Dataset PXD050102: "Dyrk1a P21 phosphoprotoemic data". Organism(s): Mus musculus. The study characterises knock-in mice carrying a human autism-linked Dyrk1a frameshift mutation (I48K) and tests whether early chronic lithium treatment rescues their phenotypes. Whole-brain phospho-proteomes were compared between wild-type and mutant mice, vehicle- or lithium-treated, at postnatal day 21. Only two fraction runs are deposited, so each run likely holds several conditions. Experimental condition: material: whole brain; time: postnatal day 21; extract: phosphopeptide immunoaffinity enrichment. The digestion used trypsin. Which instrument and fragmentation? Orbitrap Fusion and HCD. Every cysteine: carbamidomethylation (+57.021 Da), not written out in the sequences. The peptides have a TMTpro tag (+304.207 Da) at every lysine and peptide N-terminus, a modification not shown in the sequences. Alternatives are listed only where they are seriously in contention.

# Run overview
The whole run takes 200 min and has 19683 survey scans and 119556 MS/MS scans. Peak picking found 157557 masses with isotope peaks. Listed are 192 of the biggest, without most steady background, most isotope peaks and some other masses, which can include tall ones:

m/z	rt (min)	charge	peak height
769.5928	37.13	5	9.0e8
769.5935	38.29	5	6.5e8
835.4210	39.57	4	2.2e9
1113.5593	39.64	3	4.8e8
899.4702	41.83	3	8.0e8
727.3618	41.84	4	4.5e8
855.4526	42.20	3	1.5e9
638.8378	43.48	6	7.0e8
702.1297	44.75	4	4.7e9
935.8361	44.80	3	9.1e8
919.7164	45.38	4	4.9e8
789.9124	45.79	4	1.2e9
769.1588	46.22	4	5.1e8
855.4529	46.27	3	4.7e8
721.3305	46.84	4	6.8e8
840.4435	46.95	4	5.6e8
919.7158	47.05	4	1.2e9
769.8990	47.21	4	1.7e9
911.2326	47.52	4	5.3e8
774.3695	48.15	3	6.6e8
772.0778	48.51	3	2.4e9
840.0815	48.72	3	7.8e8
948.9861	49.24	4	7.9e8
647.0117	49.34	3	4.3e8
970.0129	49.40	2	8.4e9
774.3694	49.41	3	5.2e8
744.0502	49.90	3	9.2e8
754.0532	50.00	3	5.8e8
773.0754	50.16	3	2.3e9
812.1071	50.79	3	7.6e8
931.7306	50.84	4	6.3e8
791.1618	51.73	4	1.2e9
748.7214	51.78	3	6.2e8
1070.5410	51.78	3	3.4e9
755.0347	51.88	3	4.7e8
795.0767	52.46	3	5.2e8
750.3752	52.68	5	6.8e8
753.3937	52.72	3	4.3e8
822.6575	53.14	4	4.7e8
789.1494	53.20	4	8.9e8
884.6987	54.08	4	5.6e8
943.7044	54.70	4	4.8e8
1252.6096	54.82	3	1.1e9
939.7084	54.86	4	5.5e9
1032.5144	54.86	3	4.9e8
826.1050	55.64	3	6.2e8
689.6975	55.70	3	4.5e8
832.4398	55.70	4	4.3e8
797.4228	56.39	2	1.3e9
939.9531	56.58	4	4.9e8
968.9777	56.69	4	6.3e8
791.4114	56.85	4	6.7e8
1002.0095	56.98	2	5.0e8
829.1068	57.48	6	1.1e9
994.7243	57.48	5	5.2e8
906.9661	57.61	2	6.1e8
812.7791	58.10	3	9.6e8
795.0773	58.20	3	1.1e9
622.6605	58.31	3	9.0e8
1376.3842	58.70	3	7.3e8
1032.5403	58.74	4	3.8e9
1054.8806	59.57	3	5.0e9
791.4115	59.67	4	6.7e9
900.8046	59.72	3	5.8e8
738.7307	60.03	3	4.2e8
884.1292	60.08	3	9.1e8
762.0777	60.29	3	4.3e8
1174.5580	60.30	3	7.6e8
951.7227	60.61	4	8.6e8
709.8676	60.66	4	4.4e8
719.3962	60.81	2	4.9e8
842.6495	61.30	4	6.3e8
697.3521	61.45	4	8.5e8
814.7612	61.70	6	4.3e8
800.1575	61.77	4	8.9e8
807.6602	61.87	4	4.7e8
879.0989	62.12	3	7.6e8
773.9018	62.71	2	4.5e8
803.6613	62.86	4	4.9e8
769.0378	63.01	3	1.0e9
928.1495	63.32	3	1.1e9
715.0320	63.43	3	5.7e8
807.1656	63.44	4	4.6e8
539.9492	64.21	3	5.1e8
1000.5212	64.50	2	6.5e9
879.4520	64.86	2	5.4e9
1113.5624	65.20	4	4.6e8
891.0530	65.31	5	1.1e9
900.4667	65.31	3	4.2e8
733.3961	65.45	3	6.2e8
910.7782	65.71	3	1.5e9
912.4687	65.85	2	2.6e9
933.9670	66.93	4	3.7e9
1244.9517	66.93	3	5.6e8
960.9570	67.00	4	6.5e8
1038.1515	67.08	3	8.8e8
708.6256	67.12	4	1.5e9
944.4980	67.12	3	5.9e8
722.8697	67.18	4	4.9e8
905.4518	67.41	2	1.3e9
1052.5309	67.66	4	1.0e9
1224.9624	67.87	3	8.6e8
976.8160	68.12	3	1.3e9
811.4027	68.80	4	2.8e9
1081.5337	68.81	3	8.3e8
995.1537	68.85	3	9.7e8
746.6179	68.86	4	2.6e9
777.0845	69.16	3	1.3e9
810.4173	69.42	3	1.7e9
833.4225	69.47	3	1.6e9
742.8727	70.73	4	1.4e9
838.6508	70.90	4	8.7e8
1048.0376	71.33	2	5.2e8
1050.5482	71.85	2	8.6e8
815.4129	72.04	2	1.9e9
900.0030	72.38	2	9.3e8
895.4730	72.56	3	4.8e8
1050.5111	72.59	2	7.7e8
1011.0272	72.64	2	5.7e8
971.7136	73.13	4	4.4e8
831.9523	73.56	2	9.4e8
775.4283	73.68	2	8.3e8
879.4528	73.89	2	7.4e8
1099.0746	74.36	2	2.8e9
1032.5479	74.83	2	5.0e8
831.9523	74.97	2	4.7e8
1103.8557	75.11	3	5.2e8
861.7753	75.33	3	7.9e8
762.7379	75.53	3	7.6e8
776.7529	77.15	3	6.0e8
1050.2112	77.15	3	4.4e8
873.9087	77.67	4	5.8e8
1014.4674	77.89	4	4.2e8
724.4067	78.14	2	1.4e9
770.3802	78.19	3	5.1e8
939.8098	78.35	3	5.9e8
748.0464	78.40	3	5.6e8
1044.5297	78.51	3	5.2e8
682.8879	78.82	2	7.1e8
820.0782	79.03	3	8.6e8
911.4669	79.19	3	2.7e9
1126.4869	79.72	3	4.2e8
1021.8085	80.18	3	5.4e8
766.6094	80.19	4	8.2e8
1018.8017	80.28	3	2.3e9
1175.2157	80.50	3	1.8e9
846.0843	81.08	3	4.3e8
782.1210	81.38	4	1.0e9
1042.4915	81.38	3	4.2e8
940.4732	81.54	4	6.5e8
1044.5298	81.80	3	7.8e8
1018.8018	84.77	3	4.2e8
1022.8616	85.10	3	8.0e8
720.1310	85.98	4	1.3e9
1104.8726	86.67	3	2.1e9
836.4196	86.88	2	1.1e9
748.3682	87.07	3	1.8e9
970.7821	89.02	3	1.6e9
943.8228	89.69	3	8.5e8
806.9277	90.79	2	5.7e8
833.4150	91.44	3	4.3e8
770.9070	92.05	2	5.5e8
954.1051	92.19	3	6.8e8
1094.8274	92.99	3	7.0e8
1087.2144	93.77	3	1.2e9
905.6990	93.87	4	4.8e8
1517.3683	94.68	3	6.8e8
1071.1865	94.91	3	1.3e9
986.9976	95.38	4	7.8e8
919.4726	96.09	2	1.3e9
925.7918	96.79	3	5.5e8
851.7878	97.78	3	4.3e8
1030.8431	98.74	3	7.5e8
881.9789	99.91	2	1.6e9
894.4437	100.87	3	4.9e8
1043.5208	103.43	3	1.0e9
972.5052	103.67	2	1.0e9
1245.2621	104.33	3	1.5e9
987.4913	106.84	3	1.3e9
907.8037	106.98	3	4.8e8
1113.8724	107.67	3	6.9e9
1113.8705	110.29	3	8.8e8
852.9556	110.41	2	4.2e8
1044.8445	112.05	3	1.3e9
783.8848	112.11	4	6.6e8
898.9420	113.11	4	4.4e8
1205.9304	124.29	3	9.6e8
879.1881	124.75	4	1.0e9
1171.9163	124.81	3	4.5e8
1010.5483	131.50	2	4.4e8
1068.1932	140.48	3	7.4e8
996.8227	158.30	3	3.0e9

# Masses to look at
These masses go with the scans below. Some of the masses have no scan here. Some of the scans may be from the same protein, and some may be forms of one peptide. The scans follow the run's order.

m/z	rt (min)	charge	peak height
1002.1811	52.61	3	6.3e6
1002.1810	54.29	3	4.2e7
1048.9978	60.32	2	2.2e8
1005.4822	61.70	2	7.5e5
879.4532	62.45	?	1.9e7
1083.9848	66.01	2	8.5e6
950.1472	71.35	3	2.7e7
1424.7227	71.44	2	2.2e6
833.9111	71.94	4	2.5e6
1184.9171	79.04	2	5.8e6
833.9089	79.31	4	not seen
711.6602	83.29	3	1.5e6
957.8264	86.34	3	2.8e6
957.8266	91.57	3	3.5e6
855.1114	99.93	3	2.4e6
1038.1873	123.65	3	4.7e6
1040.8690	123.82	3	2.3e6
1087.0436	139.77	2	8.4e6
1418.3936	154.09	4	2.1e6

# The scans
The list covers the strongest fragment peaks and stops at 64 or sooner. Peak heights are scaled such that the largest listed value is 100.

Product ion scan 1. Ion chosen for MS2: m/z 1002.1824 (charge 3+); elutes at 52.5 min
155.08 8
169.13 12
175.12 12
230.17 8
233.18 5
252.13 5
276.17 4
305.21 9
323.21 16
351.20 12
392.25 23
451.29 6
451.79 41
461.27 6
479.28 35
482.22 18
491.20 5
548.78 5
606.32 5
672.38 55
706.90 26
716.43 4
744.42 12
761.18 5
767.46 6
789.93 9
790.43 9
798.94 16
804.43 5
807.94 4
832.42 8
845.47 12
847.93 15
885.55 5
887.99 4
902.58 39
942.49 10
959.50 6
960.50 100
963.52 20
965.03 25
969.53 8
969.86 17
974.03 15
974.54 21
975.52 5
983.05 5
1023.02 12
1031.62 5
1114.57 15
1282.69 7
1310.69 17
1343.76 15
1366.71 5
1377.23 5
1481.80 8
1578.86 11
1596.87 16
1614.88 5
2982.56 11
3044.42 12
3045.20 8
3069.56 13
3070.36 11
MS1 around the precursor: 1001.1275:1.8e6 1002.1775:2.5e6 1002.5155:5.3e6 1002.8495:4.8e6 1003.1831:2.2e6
Peak annotations: 155.08 [internal PG] | 175.12 [y1] | 252.13 [internal PGP] | 305.21 [tag ion] | 351.20 [internal PGPV] | 392.25 [b1] | 451.29 [a2] | 451.79 [y5^2+] | 461.27 [b2-H2O] | 479.28 [b2] | 482.22 [internal PPATD] | 672.38 [y9^2+] | 706.90 [y10-H3PO4^2+] | 716.43 [a5] | 744.42 [b5] | 798.94 [y12-H3PO4^2+] | 845.47 [b6] | 847.93 [y12^2+] | 885.55 [y5-NH3] | 902.58 [y5] | 942.49 [b7-H2O] | 960.50 [b7] | 969.53 [parent-H3PO4^3+] | 969.86 [parent-H3PO4^3+ 13C] | 974.03 [y16-H3PO4^2+] | 974.54 [y16-H3PO4^2+ 13C] | 1023.02 [y16^2+] | 1031.62 [y6] | 1114.57 [b9] | 1282.69 [a11] | 1310.69 [b11] | 1343.76 [y9] | 1596.87 [y12-H3PO4]
Best match: SSPPATDPGPVPSS(ph)PSQEPPTKR (prob. 0.98)
Protein: UBX domain-containing protein 1 (Ubxn1, Q922Y1)

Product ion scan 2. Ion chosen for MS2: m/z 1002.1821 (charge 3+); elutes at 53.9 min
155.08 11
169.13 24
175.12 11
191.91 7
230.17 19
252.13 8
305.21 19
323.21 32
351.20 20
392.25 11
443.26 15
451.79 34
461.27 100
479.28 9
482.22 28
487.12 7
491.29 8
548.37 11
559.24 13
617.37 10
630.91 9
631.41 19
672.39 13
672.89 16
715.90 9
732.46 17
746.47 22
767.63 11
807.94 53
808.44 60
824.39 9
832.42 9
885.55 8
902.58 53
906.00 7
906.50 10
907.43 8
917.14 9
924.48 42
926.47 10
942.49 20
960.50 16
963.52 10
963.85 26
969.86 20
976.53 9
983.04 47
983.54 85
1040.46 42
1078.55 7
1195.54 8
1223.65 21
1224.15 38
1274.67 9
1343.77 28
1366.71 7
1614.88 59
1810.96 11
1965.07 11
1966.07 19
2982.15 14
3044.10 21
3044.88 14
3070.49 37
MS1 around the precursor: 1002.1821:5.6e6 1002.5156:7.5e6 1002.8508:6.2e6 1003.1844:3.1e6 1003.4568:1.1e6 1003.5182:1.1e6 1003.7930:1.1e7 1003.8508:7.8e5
The same precursor as scan 1. A modification may sit on another residue here, which would move the fragments between the two sites. The peaks in common include that scan's b1, y1, y5, y5^2+, y9 and y9^2+.
Peak annotations: 155.08 [internal PG] | 175.12 [y1] | 252.13 [internal PGP] | 305.21 [tag ion] | 351.20 [internal PGPV] | 392.25 [b1] | 451.79 [y5^2+] | 461.27 [b2-H3PO4] | 482.22 [internal PPATD] | 559.24 [b2] | 631.41 [internal PTK] | 672.39 [y9^2+] | 672.89 [y9^2+ 13C] | 715.90 [y10^2+] | 807.94 [y12^2+] | 808.44 [y12^2+ 13C] | 824.39 [b5] | 885.55 [y5-NH3] | 902.58 [y5] | 906.00 [y14^2+] | 906.50 [y14^2+ 13C] | 907.43 [b6-H2O] | 942.49 [b7-H3PO4] | 983.04 [y16^2+] | 983.54 [y16^2+ 13C] | 1040.46 [b7] | 1223.65 [y21^2+] | 1224.15 [y21^2+ 13C] | 1343.77 [y9] | 1614.88 [y12] | 1965.07 [y16] | 1966.07 [y16 13C]
Best match: SS(ph)PPATDPGPVPSSPSQEPPTKR (prob. 0.90)
Protein: UBX domain-containing protein 1 (Ubxn1, Q922Y1)

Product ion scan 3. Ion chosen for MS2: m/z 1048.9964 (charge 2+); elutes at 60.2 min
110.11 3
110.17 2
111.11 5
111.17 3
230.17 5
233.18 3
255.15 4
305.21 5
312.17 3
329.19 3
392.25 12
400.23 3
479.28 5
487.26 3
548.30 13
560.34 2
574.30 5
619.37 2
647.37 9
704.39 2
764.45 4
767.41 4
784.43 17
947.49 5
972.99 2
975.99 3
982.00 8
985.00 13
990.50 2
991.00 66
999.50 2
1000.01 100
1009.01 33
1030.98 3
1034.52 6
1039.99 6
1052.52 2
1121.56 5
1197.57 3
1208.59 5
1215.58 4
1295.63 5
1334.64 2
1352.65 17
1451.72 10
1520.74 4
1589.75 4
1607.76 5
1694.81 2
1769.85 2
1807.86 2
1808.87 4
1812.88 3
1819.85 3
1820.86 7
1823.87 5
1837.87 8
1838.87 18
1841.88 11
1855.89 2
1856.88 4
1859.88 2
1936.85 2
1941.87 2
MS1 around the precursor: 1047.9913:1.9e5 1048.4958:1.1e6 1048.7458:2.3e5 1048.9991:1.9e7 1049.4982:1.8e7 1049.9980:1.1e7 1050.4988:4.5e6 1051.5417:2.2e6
Peak annotations: 255.15 [y2-NH3] | 305.21 [tag ion] | 312.17 [y3-NH3] | 329.19 [y3] | 392.25 [b1] | 400.23 [y4] | 479.28 [b2] | 487.26 [y5] | 548.30 [b3-H3PO4] | 574.30 [y6] | 647.37 [b4-H3PO4] | 704.39 [b5-H3PO4] | 767.41 [y8-NH3] | 784.43 [y8] | 947.49 [y9] | 1000.01 [parent-H3PO4^2+] | 1034.52 [y10] | 1039.99 [parent-H2O^2+] | 1052.52 [b9-H3PO4] | 1121.56 [y11] | 1208.59 [y12] | 1215.58 [b10-H3PO4] | 1295.63 [y13] | 1334.64 [y14-H2O] | 1352.65 [y14] | 1451.72 [y15] | 1520.74 [y16-H3PO4] | 1607.76 [y17-H3PO4]
Best match: SSS(ph)VGSSSSYPISSAGPR (prob. 0.99)
Protein: Plectin (Plec, Q9QXS1)

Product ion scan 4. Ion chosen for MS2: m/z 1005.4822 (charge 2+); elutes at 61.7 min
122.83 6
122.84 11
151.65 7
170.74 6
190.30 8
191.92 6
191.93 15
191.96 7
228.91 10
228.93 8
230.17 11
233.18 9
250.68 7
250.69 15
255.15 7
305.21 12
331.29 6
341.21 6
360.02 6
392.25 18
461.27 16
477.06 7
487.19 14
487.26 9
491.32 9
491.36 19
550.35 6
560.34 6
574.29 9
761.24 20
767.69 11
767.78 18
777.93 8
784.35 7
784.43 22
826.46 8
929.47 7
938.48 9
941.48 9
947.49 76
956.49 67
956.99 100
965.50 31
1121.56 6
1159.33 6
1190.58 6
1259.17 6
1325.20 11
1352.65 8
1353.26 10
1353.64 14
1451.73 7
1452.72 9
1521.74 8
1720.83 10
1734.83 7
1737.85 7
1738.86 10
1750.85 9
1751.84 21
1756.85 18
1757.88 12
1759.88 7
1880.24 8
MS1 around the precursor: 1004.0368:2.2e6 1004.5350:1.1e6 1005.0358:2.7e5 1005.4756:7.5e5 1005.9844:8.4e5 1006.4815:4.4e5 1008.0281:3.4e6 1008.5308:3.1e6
Compared with scan 3, this peptide measures about 87.03 Da lighter. Shared peaks include that scan's b1, y5, y6, y8, y9, y11, y14 and y15.
Peak annotations: 255.15 [y2-NH3] | 305.21 [tag ion] | 392.25 [b1] | 461.27 [b2-H3PO4] | 487.26 [y5] | 560.34 [b3-H3PO4] | 574.29 [y6] | 784.35 [b5-H2O] | 784.43 [y8] | 929.47 [y9-H2O] | 947.49 [y9] | 956.49 [parent-H3PO4^2+] | 956.99 [parent-H3PO4^2+ 13C] | 965.50 [b8-H3PO4] | 1121.56 [y11] | 1190.58 [y12-H2O] | 1352.65 [y14] | 1451.73 [y15] | 1452.72 [y15 13C] | 1737.85 [b16-H3PO4] | 1738.86 [b16-H3PO4 13C]
Best match: SS(ph)VGSSSSYPISSAGPR (prob. 0.95)
Protein: Plectin (Plec, Q9QXS1)

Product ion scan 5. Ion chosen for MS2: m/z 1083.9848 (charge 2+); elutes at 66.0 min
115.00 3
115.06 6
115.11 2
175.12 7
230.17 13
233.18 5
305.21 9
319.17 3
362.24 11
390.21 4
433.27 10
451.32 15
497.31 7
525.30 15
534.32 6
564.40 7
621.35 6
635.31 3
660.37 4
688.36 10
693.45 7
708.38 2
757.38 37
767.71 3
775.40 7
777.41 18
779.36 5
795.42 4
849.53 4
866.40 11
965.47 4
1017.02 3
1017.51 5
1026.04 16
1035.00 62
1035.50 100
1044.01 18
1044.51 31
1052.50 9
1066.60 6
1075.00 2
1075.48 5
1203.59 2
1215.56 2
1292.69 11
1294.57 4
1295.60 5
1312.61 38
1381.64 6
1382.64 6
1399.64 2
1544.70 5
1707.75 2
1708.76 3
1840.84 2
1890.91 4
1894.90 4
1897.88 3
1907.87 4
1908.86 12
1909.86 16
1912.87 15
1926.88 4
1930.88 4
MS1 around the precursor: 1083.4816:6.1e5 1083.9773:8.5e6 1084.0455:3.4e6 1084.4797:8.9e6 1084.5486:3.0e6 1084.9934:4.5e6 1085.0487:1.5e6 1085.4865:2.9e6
Peak annotations: 175.12 [y1] | 305.21 [tag ion] | 319.17 [y3] | 362.24 [b1] | 390.21 [y4] | 497.31 [a2] | 525.30 [b2] | 635.31 [y7] | 660.37 [a3] | 688.36 [b3] | 757.38 [b4-H3PO4] | 779.36 [y9] | 866.40 [y10] | 965.47 [y11] | 1017.51 [b6-H3PO4] | 1035.00 [parent-H3PO4^2+] | 1035.50 [parent-H3PO4^2+ 13C] | 1052.50 [y12] | 1075.48 [parent-NH3^2+] | 1203.59 [b8-H3PO4] | 1215.56 [y13] | 1312.61 [y14] | 1381.64 [y15-H3PO4] | 1382.64 [y15-H3PO4 13C] | 1544.70 [y16-H3PO4] | 1707.75 [y17-H3PO4] | 1708.76 [y17-H3PO4 13C]
Best match: GYYS(ph)PYSVSGSGSTAGSR (prob. 0.99)
Protein: Plectin (Plec, Q9QXS1)

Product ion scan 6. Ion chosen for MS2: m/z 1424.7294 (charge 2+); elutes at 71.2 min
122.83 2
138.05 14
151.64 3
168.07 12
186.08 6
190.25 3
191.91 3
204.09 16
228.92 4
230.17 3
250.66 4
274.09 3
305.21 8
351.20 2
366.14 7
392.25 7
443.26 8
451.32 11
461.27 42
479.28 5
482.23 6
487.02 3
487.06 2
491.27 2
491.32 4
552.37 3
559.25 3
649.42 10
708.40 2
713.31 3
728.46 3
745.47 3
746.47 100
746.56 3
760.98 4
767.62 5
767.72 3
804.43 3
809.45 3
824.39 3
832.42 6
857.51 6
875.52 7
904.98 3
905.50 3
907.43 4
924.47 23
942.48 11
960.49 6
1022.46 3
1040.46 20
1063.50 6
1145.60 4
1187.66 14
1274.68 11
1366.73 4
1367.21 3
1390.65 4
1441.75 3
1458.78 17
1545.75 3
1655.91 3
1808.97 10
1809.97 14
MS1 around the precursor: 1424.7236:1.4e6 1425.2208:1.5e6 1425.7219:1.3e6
Against scan 2, this peptide measures about 156.08 Da lighter. Shared peaks include that scan's b1, b2, b5 and b7. Shifted by that mass, divided by the ion's charge: that scan's y9 to 1187.66 (y8 here), y12 to 1458.78 (y11 here), y16 to 1808.97 (y15 here), y16^2+ to 904.98 (y15^2+ here), y21^2+ to 1145.60 (y20^2+ here).
Peak annotations: 305.21 [tag ion] | 351.20 [internal PGPV] | 392.25 [b1] | 451.32 [y1] | 461.27 [b2-H3PO4] | 482.23 [internal PPATD] | 552.37 [y2] | 559.25 [b2] | 649.42 [y3] | 728.46 [y4-H2O] | 746.47 [y4] | 824.39 [b5] | 857.51 [y5-H2O] | 875.52 [y5] | 904.98 [y15^2+] | 907.43 [b6-H2O] | 942.48 [b7-H3PO4] | 1022.46 [b7-H2O] | 1040.46 [b7] | 1145.60 [y20^2+] | 1187.66 [y8] | 1274.68 [y9] | 1390.65 [b11] | 1441.75 [y11-NH3] | 1458.78 [y11] | 1808.97 [y15] | 1809.97 [y15 13C]
Best match: SS(ph)PPATDPGPVPSSPSQEPPTK (prob. 0.99)
Protein: UBX domain-containing protein 1 (Ubxn1, Q922Y1)

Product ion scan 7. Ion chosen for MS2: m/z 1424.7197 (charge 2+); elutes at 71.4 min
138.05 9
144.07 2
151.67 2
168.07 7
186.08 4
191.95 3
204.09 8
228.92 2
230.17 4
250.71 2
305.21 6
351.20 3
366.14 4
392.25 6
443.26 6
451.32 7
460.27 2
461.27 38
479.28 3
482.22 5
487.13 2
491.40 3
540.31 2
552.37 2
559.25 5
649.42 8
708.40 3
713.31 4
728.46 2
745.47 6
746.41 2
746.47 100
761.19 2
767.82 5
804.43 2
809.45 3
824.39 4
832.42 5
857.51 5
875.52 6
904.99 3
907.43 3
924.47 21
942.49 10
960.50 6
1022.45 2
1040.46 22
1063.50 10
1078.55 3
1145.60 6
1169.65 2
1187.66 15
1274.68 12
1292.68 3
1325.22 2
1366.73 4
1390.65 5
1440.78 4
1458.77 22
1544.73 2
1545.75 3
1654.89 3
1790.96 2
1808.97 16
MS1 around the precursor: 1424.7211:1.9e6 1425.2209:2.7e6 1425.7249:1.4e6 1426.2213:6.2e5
The same precursor as scan 6 and at about the same time. Shared peaks include that scan's y3, y4, y5, y8, y11, y15, y15^2+ and y20^2+.
Peak annotations: 305.21 [tag ion] | 351.20 [internal PGPV] | 392.25 [b1] | 451.32 [y1] | 461.27 [b2-H3PO4] | 482.22 [internal PPATD] | 552.37 [y2] | 559.25 [b2] | 649.42 [y3] | 728.46 [y4-H2O] | 746.47 [y4] | 824.39 [b5] | 857.51 [y5-H2O] | 875.52 [y5] | 904.99 [y15^2+] | 907.43 [b6-H2O] | 942.49 [b7-H3PO4] | 1022.45 [b7-H2O] | 1040.46 [b7] | 1145.60 [y20^2+] | 1169.65 [y8-H2O] | 1187.66 [y8] | 1292.68 [b11-H3PO4] | 1390.65 [b11] | 1440.78 [y11-H2O] | 1458.77 [y11] | 1654.89 [y13] | 1790.96 [y15-H2O] | 1808.97 [y15]
Best match: SS(ph)PPATDPGPVPSSPSQEPPTK (prob. 0.99)
Protein: UBX domain-containing protein 1 (Ubxn1, Q922Y1)

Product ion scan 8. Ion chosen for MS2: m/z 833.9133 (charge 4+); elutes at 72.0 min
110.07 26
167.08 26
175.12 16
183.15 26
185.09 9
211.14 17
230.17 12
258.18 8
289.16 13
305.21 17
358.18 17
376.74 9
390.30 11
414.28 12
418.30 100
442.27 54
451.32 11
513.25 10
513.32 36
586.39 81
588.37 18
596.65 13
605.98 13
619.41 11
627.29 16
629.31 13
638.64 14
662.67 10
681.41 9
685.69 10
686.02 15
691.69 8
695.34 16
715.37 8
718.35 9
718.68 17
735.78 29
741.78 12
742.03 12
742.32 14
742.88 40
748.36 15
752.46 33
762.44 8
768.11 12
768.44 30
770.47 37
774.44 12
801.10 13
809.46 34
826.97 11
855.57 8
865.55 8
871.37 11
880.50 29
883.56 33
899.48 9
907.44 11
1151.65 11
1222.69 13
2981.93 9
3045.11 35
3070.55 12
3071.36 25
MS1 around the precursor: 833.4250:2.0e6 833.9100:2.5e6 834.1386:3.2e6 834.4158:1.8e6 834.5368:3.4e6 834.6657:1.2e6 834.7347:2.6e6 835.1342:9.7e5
Peak annotations: 110.07 [Imm-H] | 175.12 [y1] | 305.21 [tag ion] | 414.28 [a1] | 442.27 [b1] | 513.32 [y5] | 638.64 [b14^3+] | 681.41 [y7-H3PO4] | 695.34 [b16^3+] | 742.88 [b11-H3PO4^2+] | 809.46 [y9-H3PO4] | 826.97 [y18-H3PO4^2+] | 880.50 [y10-H3PO4] | 907.44 [y9] | 1151.65 [y13-H3PO4] | 1222.69 [y14-H3PO4]
Best match: HPPEQTNGVHT(ph)PPHVASALAGAVS(ph)PGALR (prob. 0.80); or HPPEQT(ph)NGVHTPPHVASALAGAVS(ph)PGALR (prob. 0.10)
Protein: F-box only protein 42 (Fbxo42, Q6PDJ6)

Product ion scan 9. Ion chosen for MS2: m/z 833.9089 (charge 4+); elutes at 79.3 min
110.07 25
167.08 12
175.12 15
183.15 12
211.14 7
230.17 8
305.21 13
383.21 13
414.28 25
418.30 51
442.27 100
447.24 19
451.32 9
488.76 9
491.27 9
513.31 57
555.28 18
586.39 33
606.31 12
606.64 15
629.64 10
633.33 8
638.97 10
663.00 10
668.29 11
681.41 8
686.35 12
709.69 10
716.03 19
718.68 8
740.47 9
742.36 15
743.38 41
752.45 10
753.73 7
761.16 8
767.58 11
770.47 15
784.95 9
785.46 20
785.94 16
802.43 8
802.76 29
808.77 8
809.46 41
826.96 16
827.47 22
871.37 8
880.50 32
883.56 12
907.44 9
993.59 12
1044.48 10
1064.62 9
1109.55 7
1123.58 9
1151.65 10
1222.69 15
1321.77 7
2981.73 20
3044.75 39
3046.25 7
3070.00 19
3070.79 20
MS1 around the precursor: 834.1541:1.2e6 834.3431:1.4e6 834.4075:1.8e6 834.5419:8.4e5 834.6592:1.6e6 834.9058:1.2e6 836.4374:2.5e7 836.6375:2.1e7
Peak annotations: 110.07 [Imm-H] | 175.12 [y1] | 305.21 [tag ion] | 383.21 [b4^2+] | 414.28 [a1] | 442.27 [b1] | 447.24 [b5^2+] | 488.76 [b6-H2O^2+] | 513.31 [y5] | 681.41 [y7-H3PO4] | 742.36 [y22^3+] | 809.46 [y9-H3PO4] | 826.96 [y18-H3PO4^2+] | 827.47 [y18-H3PO4^2+ 13C] | 880.50 [y10-H3PO4] | 907.44 [y9] | 993.59 [y11-H3PO4] | 1064.62 [y12-H3PO4] | 1151.65 [y13-H3PO4] | 1222.69 [y14-H3PO4] | 1321.77 [y15-H3PO4]
Best match: HPPEQTNGVHT(ph)PPHVASALAGAVS(ph)PGALR (prob. 0.55); or HPPEQT(ph)NGVHTPPHVASALAGAVS(ph)PGALR (prob. 0.45)
Protein: F-box only protein 42 (Fbxo42, Q6PDJ6)

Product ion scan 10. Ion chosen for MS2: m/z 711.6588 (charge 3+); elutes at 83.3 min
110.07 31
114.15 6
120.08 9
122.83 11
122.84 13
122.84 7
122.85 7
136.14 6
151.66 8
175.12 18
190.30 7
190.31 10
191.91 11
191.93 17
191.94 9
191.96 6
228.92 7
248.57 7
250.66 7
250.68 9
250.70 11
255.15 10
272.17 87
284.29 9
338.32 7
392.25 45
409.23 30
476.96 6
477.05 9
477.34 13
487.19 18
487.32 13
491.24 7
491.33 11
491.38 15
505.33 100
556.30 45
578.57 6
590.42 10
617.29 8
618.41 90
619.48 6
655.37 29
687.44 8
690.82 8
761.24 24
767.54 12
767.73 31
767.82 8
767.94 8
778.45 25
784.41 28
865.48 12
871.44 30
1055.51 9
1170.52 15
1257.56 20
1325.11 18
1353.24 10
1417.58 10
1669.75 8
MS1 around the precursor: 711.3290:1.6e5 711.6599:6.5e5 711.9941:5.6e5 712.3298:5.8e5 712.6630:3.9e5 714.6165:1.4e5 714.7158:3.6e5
Peak annotations: 110.07 [Imm-H] | 120.08 [Imm-F] | 175.12 [y1] | 255.15 [y2-NH3] | 272.17 [y2] | 392.25 [b1] | 409.23 [y3] | 477.34 [a2] | 487.32 [b2-H2O] | 505.33 [b2] | 556.30 [y4] | 590.42 [a3] | 618.41 [b3] | 655.37 [y5] | 778.45 [b4] | 784.41 [y6] | 865.48 [b5] | 871.44 [y7] | 1170.52 [y10-H3PO4] | 1257.56 [y11-H3PO4] | 1417.58 [y12-H3PO4]
Best match: SILCSDS(ph)DSEVFHPR (prob. 0.95)
Protein: Uncharacterized protein KIAA0232 (Kiaa0232, Q80U59)

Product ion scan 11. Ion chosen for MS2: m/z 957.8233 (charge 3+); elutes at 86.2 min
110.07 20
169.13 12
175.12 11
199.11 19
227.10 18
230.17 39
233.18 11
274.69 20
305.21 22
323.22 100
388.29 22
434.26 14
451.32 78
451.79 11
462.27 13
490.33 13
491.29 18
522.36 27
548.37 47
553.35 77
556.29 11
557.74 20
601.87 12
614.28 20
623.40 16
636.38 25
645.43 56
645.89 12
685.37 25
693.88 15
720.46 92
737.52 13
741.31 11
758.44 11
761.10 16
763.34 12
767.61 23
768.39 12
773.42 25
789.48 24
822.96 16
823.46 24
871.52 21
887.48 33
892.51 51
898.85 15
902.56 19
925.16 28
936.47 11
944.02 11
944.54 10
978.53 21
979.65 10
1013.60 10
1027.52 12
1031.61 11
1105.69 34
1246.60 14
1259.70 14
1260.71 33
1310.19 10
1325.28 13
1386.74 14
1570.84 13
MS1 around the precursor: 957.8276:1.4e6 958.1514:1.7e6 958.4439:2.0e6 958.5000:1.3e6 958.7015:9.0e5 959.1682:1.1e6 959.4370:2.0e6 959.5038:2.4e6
Peak annotations: 199.11 [internal PT] | 227.10 [internal PE] | 305.21 [tag ion] | 451.32 [y1] | 451.79 [y6-H3PO4^2+] | 490.33 [b3^2+] | 522.36 [y2] | 553.35 [b5-H3PO4^2+] | 556.29 [y7-H2O^2+] | 601.87 [b6-H3PO4^2+] | 623.40 [y3] | 685.37 [b7-H2O^2+] | 693.88 [y10-H3PO4^2+] | 720.46 [y4] | 737.52 [b1] | 758.44 [b9-H3PO4^2+] | 789.48 [y5-H3PO4] | 822.96 [b10-H3PO4^2+] | 823.46 [b10-H3PO4^2+ 13C] | 887.48 [b11-H3PO4^2+] | 902.56 [y6-H3PO4] | 925.16 [parent-H3PO4^3+] | 936.47 [b11^2+] | 944.02 [b12-H3PO4^2+] | 979.65 [b3] | 1027.52 [b13-H3PO4^2+] | 1031.61 [y7-H3PO4] | 1105.69 [b5-H3PO4] | 1386.74 [y10-H3PO4] | 1570.84 [y12-H3PO4]
Best match: KLEGS(ph)PSPEEELS(ph)PTAK (prob. 0.99)
Protein: Uncharacterized protein KIAA0232 (Kiaa0232, Q80U59)

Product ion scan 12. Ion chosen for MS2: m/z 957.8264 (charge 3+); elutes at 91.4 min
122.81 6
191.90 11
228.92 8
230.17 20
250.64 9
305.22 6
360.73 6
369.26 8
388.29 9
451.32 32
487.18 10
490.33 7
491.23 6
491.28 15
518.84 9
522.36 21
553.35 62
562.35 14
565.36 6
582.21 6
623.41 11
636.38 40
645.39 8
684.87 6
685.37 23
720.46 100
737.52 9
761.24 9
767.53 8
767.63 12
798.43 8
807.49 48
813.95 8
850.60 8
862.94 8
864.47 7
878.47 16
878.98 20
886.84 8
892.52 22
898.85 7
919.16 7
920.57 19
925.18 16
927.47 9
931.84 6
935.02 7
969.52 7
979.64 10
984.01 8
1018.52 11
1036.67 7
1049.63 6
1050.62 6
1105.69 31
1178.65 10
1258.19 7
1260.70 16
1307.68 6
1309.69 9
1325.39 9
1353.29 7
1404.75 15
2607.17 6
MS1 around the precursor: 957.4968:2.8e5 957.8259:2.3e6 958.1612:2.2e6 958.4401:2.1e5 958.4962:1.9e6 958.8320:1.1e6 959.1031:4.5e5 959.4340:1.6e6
The same precursor as scan 11, but 5 min later. A modification may sit on another residue here, which would move the fragments between the two sites. Shared peaks include scan 11's b1, b3, b3^2+, y1, y2, y3 and y4.
Peak annotations: 305.22 [tag ion] | 360.73 [y4^2+] | 369.26 [b1^2+] | 451.32 [y1] | 490.33 [b3^2+] | 518.84 [b4^2+] | 522.36 [y2] | 553.35 [b5-H3PO4^2+] | 623.41 [y3] | 685.37 [b7-H3PO4^2+] | 720.46 [y4] | 737.52 [b1] | 798.43 [b9-H3PO4^2+] | 807.49 [y5] | 850.60 [b2] | 862.94 [b10-H3PO4^2+] | 920.57 [y6] | 925.18 [parent-H3PO4^3+] | 927.47 [b11-H3PO4^2+] | 979.64 [b3] | 984.01 [b12-H3PO4^2+] | 1036.67 [b4] | 1105.69 [b5-H3PO4] | 1178.65 [y8] | 1404.75 [y10]
Best match: KLEGS(ph)PS(ph)PEEELSPTAK (prob. 0.99)
Protein: Uncharacterized protein KIAA0232 (Kiaa0232, Q80U59)

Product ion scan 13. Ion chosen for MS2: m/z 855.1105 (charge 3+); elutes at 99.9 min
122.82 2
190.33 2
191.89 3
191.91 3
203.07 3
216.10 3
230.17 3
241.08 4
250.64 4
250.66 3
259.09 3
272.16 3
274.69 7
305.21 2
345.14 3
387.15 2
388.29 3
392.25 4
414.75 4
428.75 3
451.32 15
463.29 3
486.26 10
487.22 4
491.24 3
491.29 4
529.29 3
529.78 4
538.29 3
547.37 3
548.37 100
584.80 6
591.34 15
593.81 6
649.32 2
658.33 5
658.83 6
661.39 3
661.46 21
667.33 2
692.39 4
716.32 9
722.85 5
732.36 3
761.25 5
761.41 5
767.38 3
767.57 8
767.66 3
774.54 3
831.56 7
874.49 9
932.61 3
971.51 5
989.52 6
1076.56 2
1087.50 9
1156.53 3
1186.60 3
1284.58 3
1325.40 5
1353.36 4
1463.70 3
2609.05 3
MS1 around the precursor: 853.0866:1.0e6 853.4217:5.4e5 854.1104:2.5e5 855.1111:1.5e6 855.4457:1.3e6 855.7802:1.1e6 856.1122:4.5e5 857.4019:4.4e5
Peak annotations: 203.07 [internal DS] | 216.10 [internal SQ] | 241.08 [internal EE-H2O] | 259.09 [internal EE] | 272.16 [internal TGI] | 274.69 [y2^2+] | 305.21 [tag ion] | 345.14 [internal SQE] | 387.15 [internal QEE] | 392.25 [b1] | 451.32 [y1] | 463.29 [b2] | 548.37 [y2] | 591.34 [b3] | 658.33 [y15^3+] | 661.46 [y3] | 692.39 [b4] | 761.41 [b5-H3PO4] | 774.54 [y4] | 831.56 [y5] | 874.49 [b6-H3PO4] | 932.61 [y6] | 989.52 [b7-H3PO4] | 1076.56 [b8-H3PO4] | 1087.50 [b7] | 1156.53 [b8-H2O] | 1284.58 [b9-H2O]
Best match: SAQTS(ph)LDSQEEATGILPK (prob. 0.98)
Protein: Uncharacterized protein KIAA0232 (Kiaa0232, Q80U59)

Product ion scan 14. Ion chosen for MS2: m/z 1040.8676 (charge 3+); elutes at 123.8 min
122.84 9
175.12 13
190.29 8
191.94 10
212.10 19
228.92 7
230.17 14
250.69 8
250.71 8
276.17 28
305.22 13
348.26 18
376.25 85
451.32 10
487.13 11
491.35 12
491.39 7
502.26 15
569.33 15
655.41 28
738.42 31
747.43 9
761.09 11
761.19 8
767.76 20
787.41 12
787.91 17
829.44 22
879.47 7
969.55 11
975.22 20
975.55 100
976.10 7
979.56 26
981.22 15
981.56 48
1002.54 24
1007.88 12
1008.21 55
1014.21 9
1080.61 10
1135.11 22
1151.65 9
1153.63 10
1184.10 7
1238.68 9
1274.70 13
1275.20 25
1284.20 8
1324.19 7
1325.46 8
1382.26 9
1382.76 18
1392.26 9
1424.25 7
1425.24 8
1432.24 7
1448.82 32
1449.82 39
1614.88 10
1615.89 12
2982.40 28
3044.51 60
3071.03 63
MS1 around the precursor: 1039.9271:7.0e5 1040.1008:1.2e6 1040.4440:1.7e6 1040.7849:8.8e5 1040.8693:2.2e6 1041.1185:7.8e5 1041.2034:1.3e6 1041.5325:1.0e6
Peak annotations: 175.12 [y1] | 276.17 [y2] | 305.22 [tag ion] | 348.26 [a1] | 376.25 [b1] | 502.26 [y4] | 655.41 [b4-H3PO4] | 787.41 [b12-H3PO4^2+] | 787.91 [b12-H3PO4^2+ 13C] | 979.56 [y9] | 1007.88 [parent-H3PO4^3+] | 1008.21 [parent-H3PO4^3+ 13C] | 1080.61 [y10] | 1135.11 [y22-H3PO4^2+] | 1151.65 [y11] | 1238.68 [y12] | 1424.25 [b25-H3PO4^2+] | 1448.82 [y14] | 1449.82 [y14 13C] | 1614.88 [y16-H3PO4] | 1615.89 [y16-H3PO4 13C]
Best match: APLS(ph)PSLNSRPS(ph)PISATPPALVPETR at M+1 (prob. 0.60); or APLS(ph)PSLNS(ph)RPSPISATPPALVPETR at M+1 (prob. 0.15); or APLS(ph)PS(ph)LNSRPSPISATPPALVPETR at M+1 (prob. 0.15)
Protein: F-box only protein 42 (Fbxo42, Q6PDJ6)

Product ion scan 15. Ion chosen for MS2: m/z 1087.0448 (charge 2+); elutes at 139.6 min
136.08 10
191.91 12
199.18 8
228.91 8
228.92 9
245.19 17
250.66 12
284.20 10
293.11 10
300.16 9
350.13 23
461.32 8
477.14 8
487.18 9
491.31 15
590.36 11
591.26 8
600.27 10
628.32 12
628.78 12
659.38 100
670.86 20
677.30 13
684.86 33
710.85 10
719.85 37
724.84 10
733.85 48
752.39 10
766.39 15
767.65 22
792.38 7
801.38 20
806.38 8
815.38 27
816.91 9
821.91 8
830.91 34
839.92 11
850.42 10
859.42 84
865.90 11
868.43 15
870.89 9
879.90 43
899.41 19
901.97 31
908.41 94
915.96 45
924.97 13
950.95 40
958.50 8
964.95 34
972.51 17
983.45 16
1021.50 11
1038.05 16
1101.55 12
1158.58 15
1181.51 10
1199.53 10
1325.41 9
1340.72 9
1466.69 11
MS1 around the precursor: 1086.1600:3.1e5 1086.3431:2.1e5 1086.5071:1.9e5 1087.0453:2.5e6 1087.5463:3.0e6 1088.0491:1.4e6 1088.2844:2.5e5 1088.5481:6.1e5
Peak annotations: 136.08 [Imm-Y] | 245.19 [y2] | 284.20 [internal GLI] | 293.11 [internal YE] | 300.16 [internal EGL] | 350.13 [internal YEG] | 461.32 [b1] | 590.36 [b2] | 628.32 [b9-H3PO4^2+] | 628.78 [b8^2+] | 659.38 [b3-H3PO4] | 677.30 [b9^2+] | 684.86 [b10-H3PO4^2+] | 724.84 [b10-H2O^2+] | 733.85 [b10^2+] | 766.39 [b11-H3PO4^2+] | 806.38 [b11-H2O^2+] | 815.38 [b11^2+] | 830.91 [b12-H3PO4^2+] | 859.42 [b13-H3PO4^2+] | 870.89 [b12-H2O^2+] | 879.90 [b12^2+] | 899.41 [b13-H2O^2+] | 908.41 [b13^2+] | 915.96 [b14-H3PO4^2+] | 964.95 [b14^2+] | 972.51 [b6-H3PO4] | 983.45 [b5] | 1021.50 [b15^2+] | 1038.05 [parent-H3PO4^2+] | 1101.55 [b7-H3PO4] | 1158.58 [b8-H3PO4] | 1181.51 [b7-H2O] | 1199.53 [b7] | 1466.69 [b10]
Best match: RES(ph)PESEGPIYEGLIL (prob. 0.99)
Protein: Vacuolar protein sorting-associated protein 35 (Vps35, Q9EQH3)

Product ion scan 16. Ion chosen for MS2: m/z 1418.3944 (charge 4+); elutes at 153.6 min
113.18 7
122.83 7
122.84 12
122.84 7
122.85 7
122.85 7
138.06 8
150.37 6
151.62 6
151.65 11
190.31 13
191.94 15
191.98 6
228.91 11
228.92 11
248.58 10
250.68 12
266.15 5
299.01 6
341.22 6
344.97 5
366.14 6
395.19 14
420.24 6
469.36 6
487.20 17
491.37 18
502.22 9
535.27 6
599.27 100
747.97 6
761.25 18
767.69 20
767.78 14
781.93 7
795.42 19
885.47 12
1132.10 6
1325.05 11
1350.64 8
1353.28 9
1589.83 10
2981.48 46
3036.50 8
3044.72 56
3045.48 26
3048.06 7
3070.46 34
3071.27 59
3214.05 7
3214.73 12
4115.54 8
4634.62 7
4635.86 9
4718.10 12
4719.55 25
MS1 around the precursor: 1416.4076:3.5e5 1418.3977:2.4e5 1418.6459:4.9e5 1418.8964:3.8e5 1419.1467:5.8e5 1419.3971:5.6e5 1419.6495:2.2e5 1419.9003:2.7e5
Peak annotations: -
Best match: not identified

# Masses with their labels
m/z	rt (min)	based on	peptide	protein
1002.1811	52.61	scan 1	SSPPATDPGPVPSS(ph)PSQEPPTKR	Ubxn1
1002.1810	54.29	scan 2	SS(ph)PPATDPGPVPSSPSQEPPTKR	Ubxn1
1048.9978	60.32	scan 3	SSS(ph)VGSSSSYPISSAGPR	Plec
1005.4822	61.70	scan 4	SS(ph)VGSSSSYPISSAGPR	Plec
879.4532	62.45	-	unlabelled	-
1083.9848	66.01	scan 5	GYYS(ph)PYSVSGSGSTAGSR	Plec
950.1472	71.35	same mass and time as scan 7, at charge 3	SS(ph)PPATDPGPVPSSPSQEPPTK	Ubxn1
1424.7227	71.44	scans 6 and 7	SS(ph)PPATDPGPVPSSPSQEPPTK	Ubxn1
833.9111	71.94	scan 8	HPPEQTNGVHT(ph)PPHVASALAGAVS(ph)PGALR (site uncertain)	Fbxo42
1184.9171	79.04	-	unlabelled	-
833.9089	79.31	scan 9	HPPEQTNGVHT(ph)PPHVASALAGAVS(ph)PGALR (site uncertain)	Fbxo42
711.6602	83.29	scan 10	SILCSDS(ph)DSEVFHPR	Kiaa0232
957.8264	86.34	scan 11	KLEGS(ph)PSPEEELS(ph)PTAK	Kiaa0232
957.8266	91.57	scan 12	KLEGS(ph)PS(ph)PEEELSPTAK	Kiaa0232
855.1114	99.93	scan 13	SAQTS(ph)LDSQEEATGILPK	Kiaa0232
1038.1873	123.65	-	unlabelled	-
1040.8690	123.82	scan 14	APLS(ph)PSLNSRPS(ph)PISATPPALVPETR at M+1 (site uncertain)	Fbxo42
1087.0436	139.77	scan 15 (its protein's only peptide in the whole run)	RES(ph)PESEGPIYEGLIL	Vps35 (rests on one peptide)
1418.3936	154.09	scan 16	unlabelled	-

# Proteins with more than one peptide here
- Scans 1, 2, 6 and 7: 2 peptides of UBX domain-containing protein 1 (Ubxn1, Q922Y1). These scans cover residues 187-209 of its 297 residues.
- Scans 3, 4 and 5: 3 peptides of Plectin (Plec, Q9QXS1). These scans cover residues 4391-4408 and 4617-4634 of its 4691 residues.
- Scans 8, 9 and 14: 2 peptides of F-box only protein 42 (Fbxo42, Q6PDJ6). These scans cover residues 362-387 and 529-557 of its 717 residues.
- Scans 10, 11, 12 and 13: 3 peptides of Uncharacterized protein KIAA0232 (Kiaa0232, Q80U59). These scans cover residues 151-167, 1077-1091 and 1190-1207 of its 1396 residues.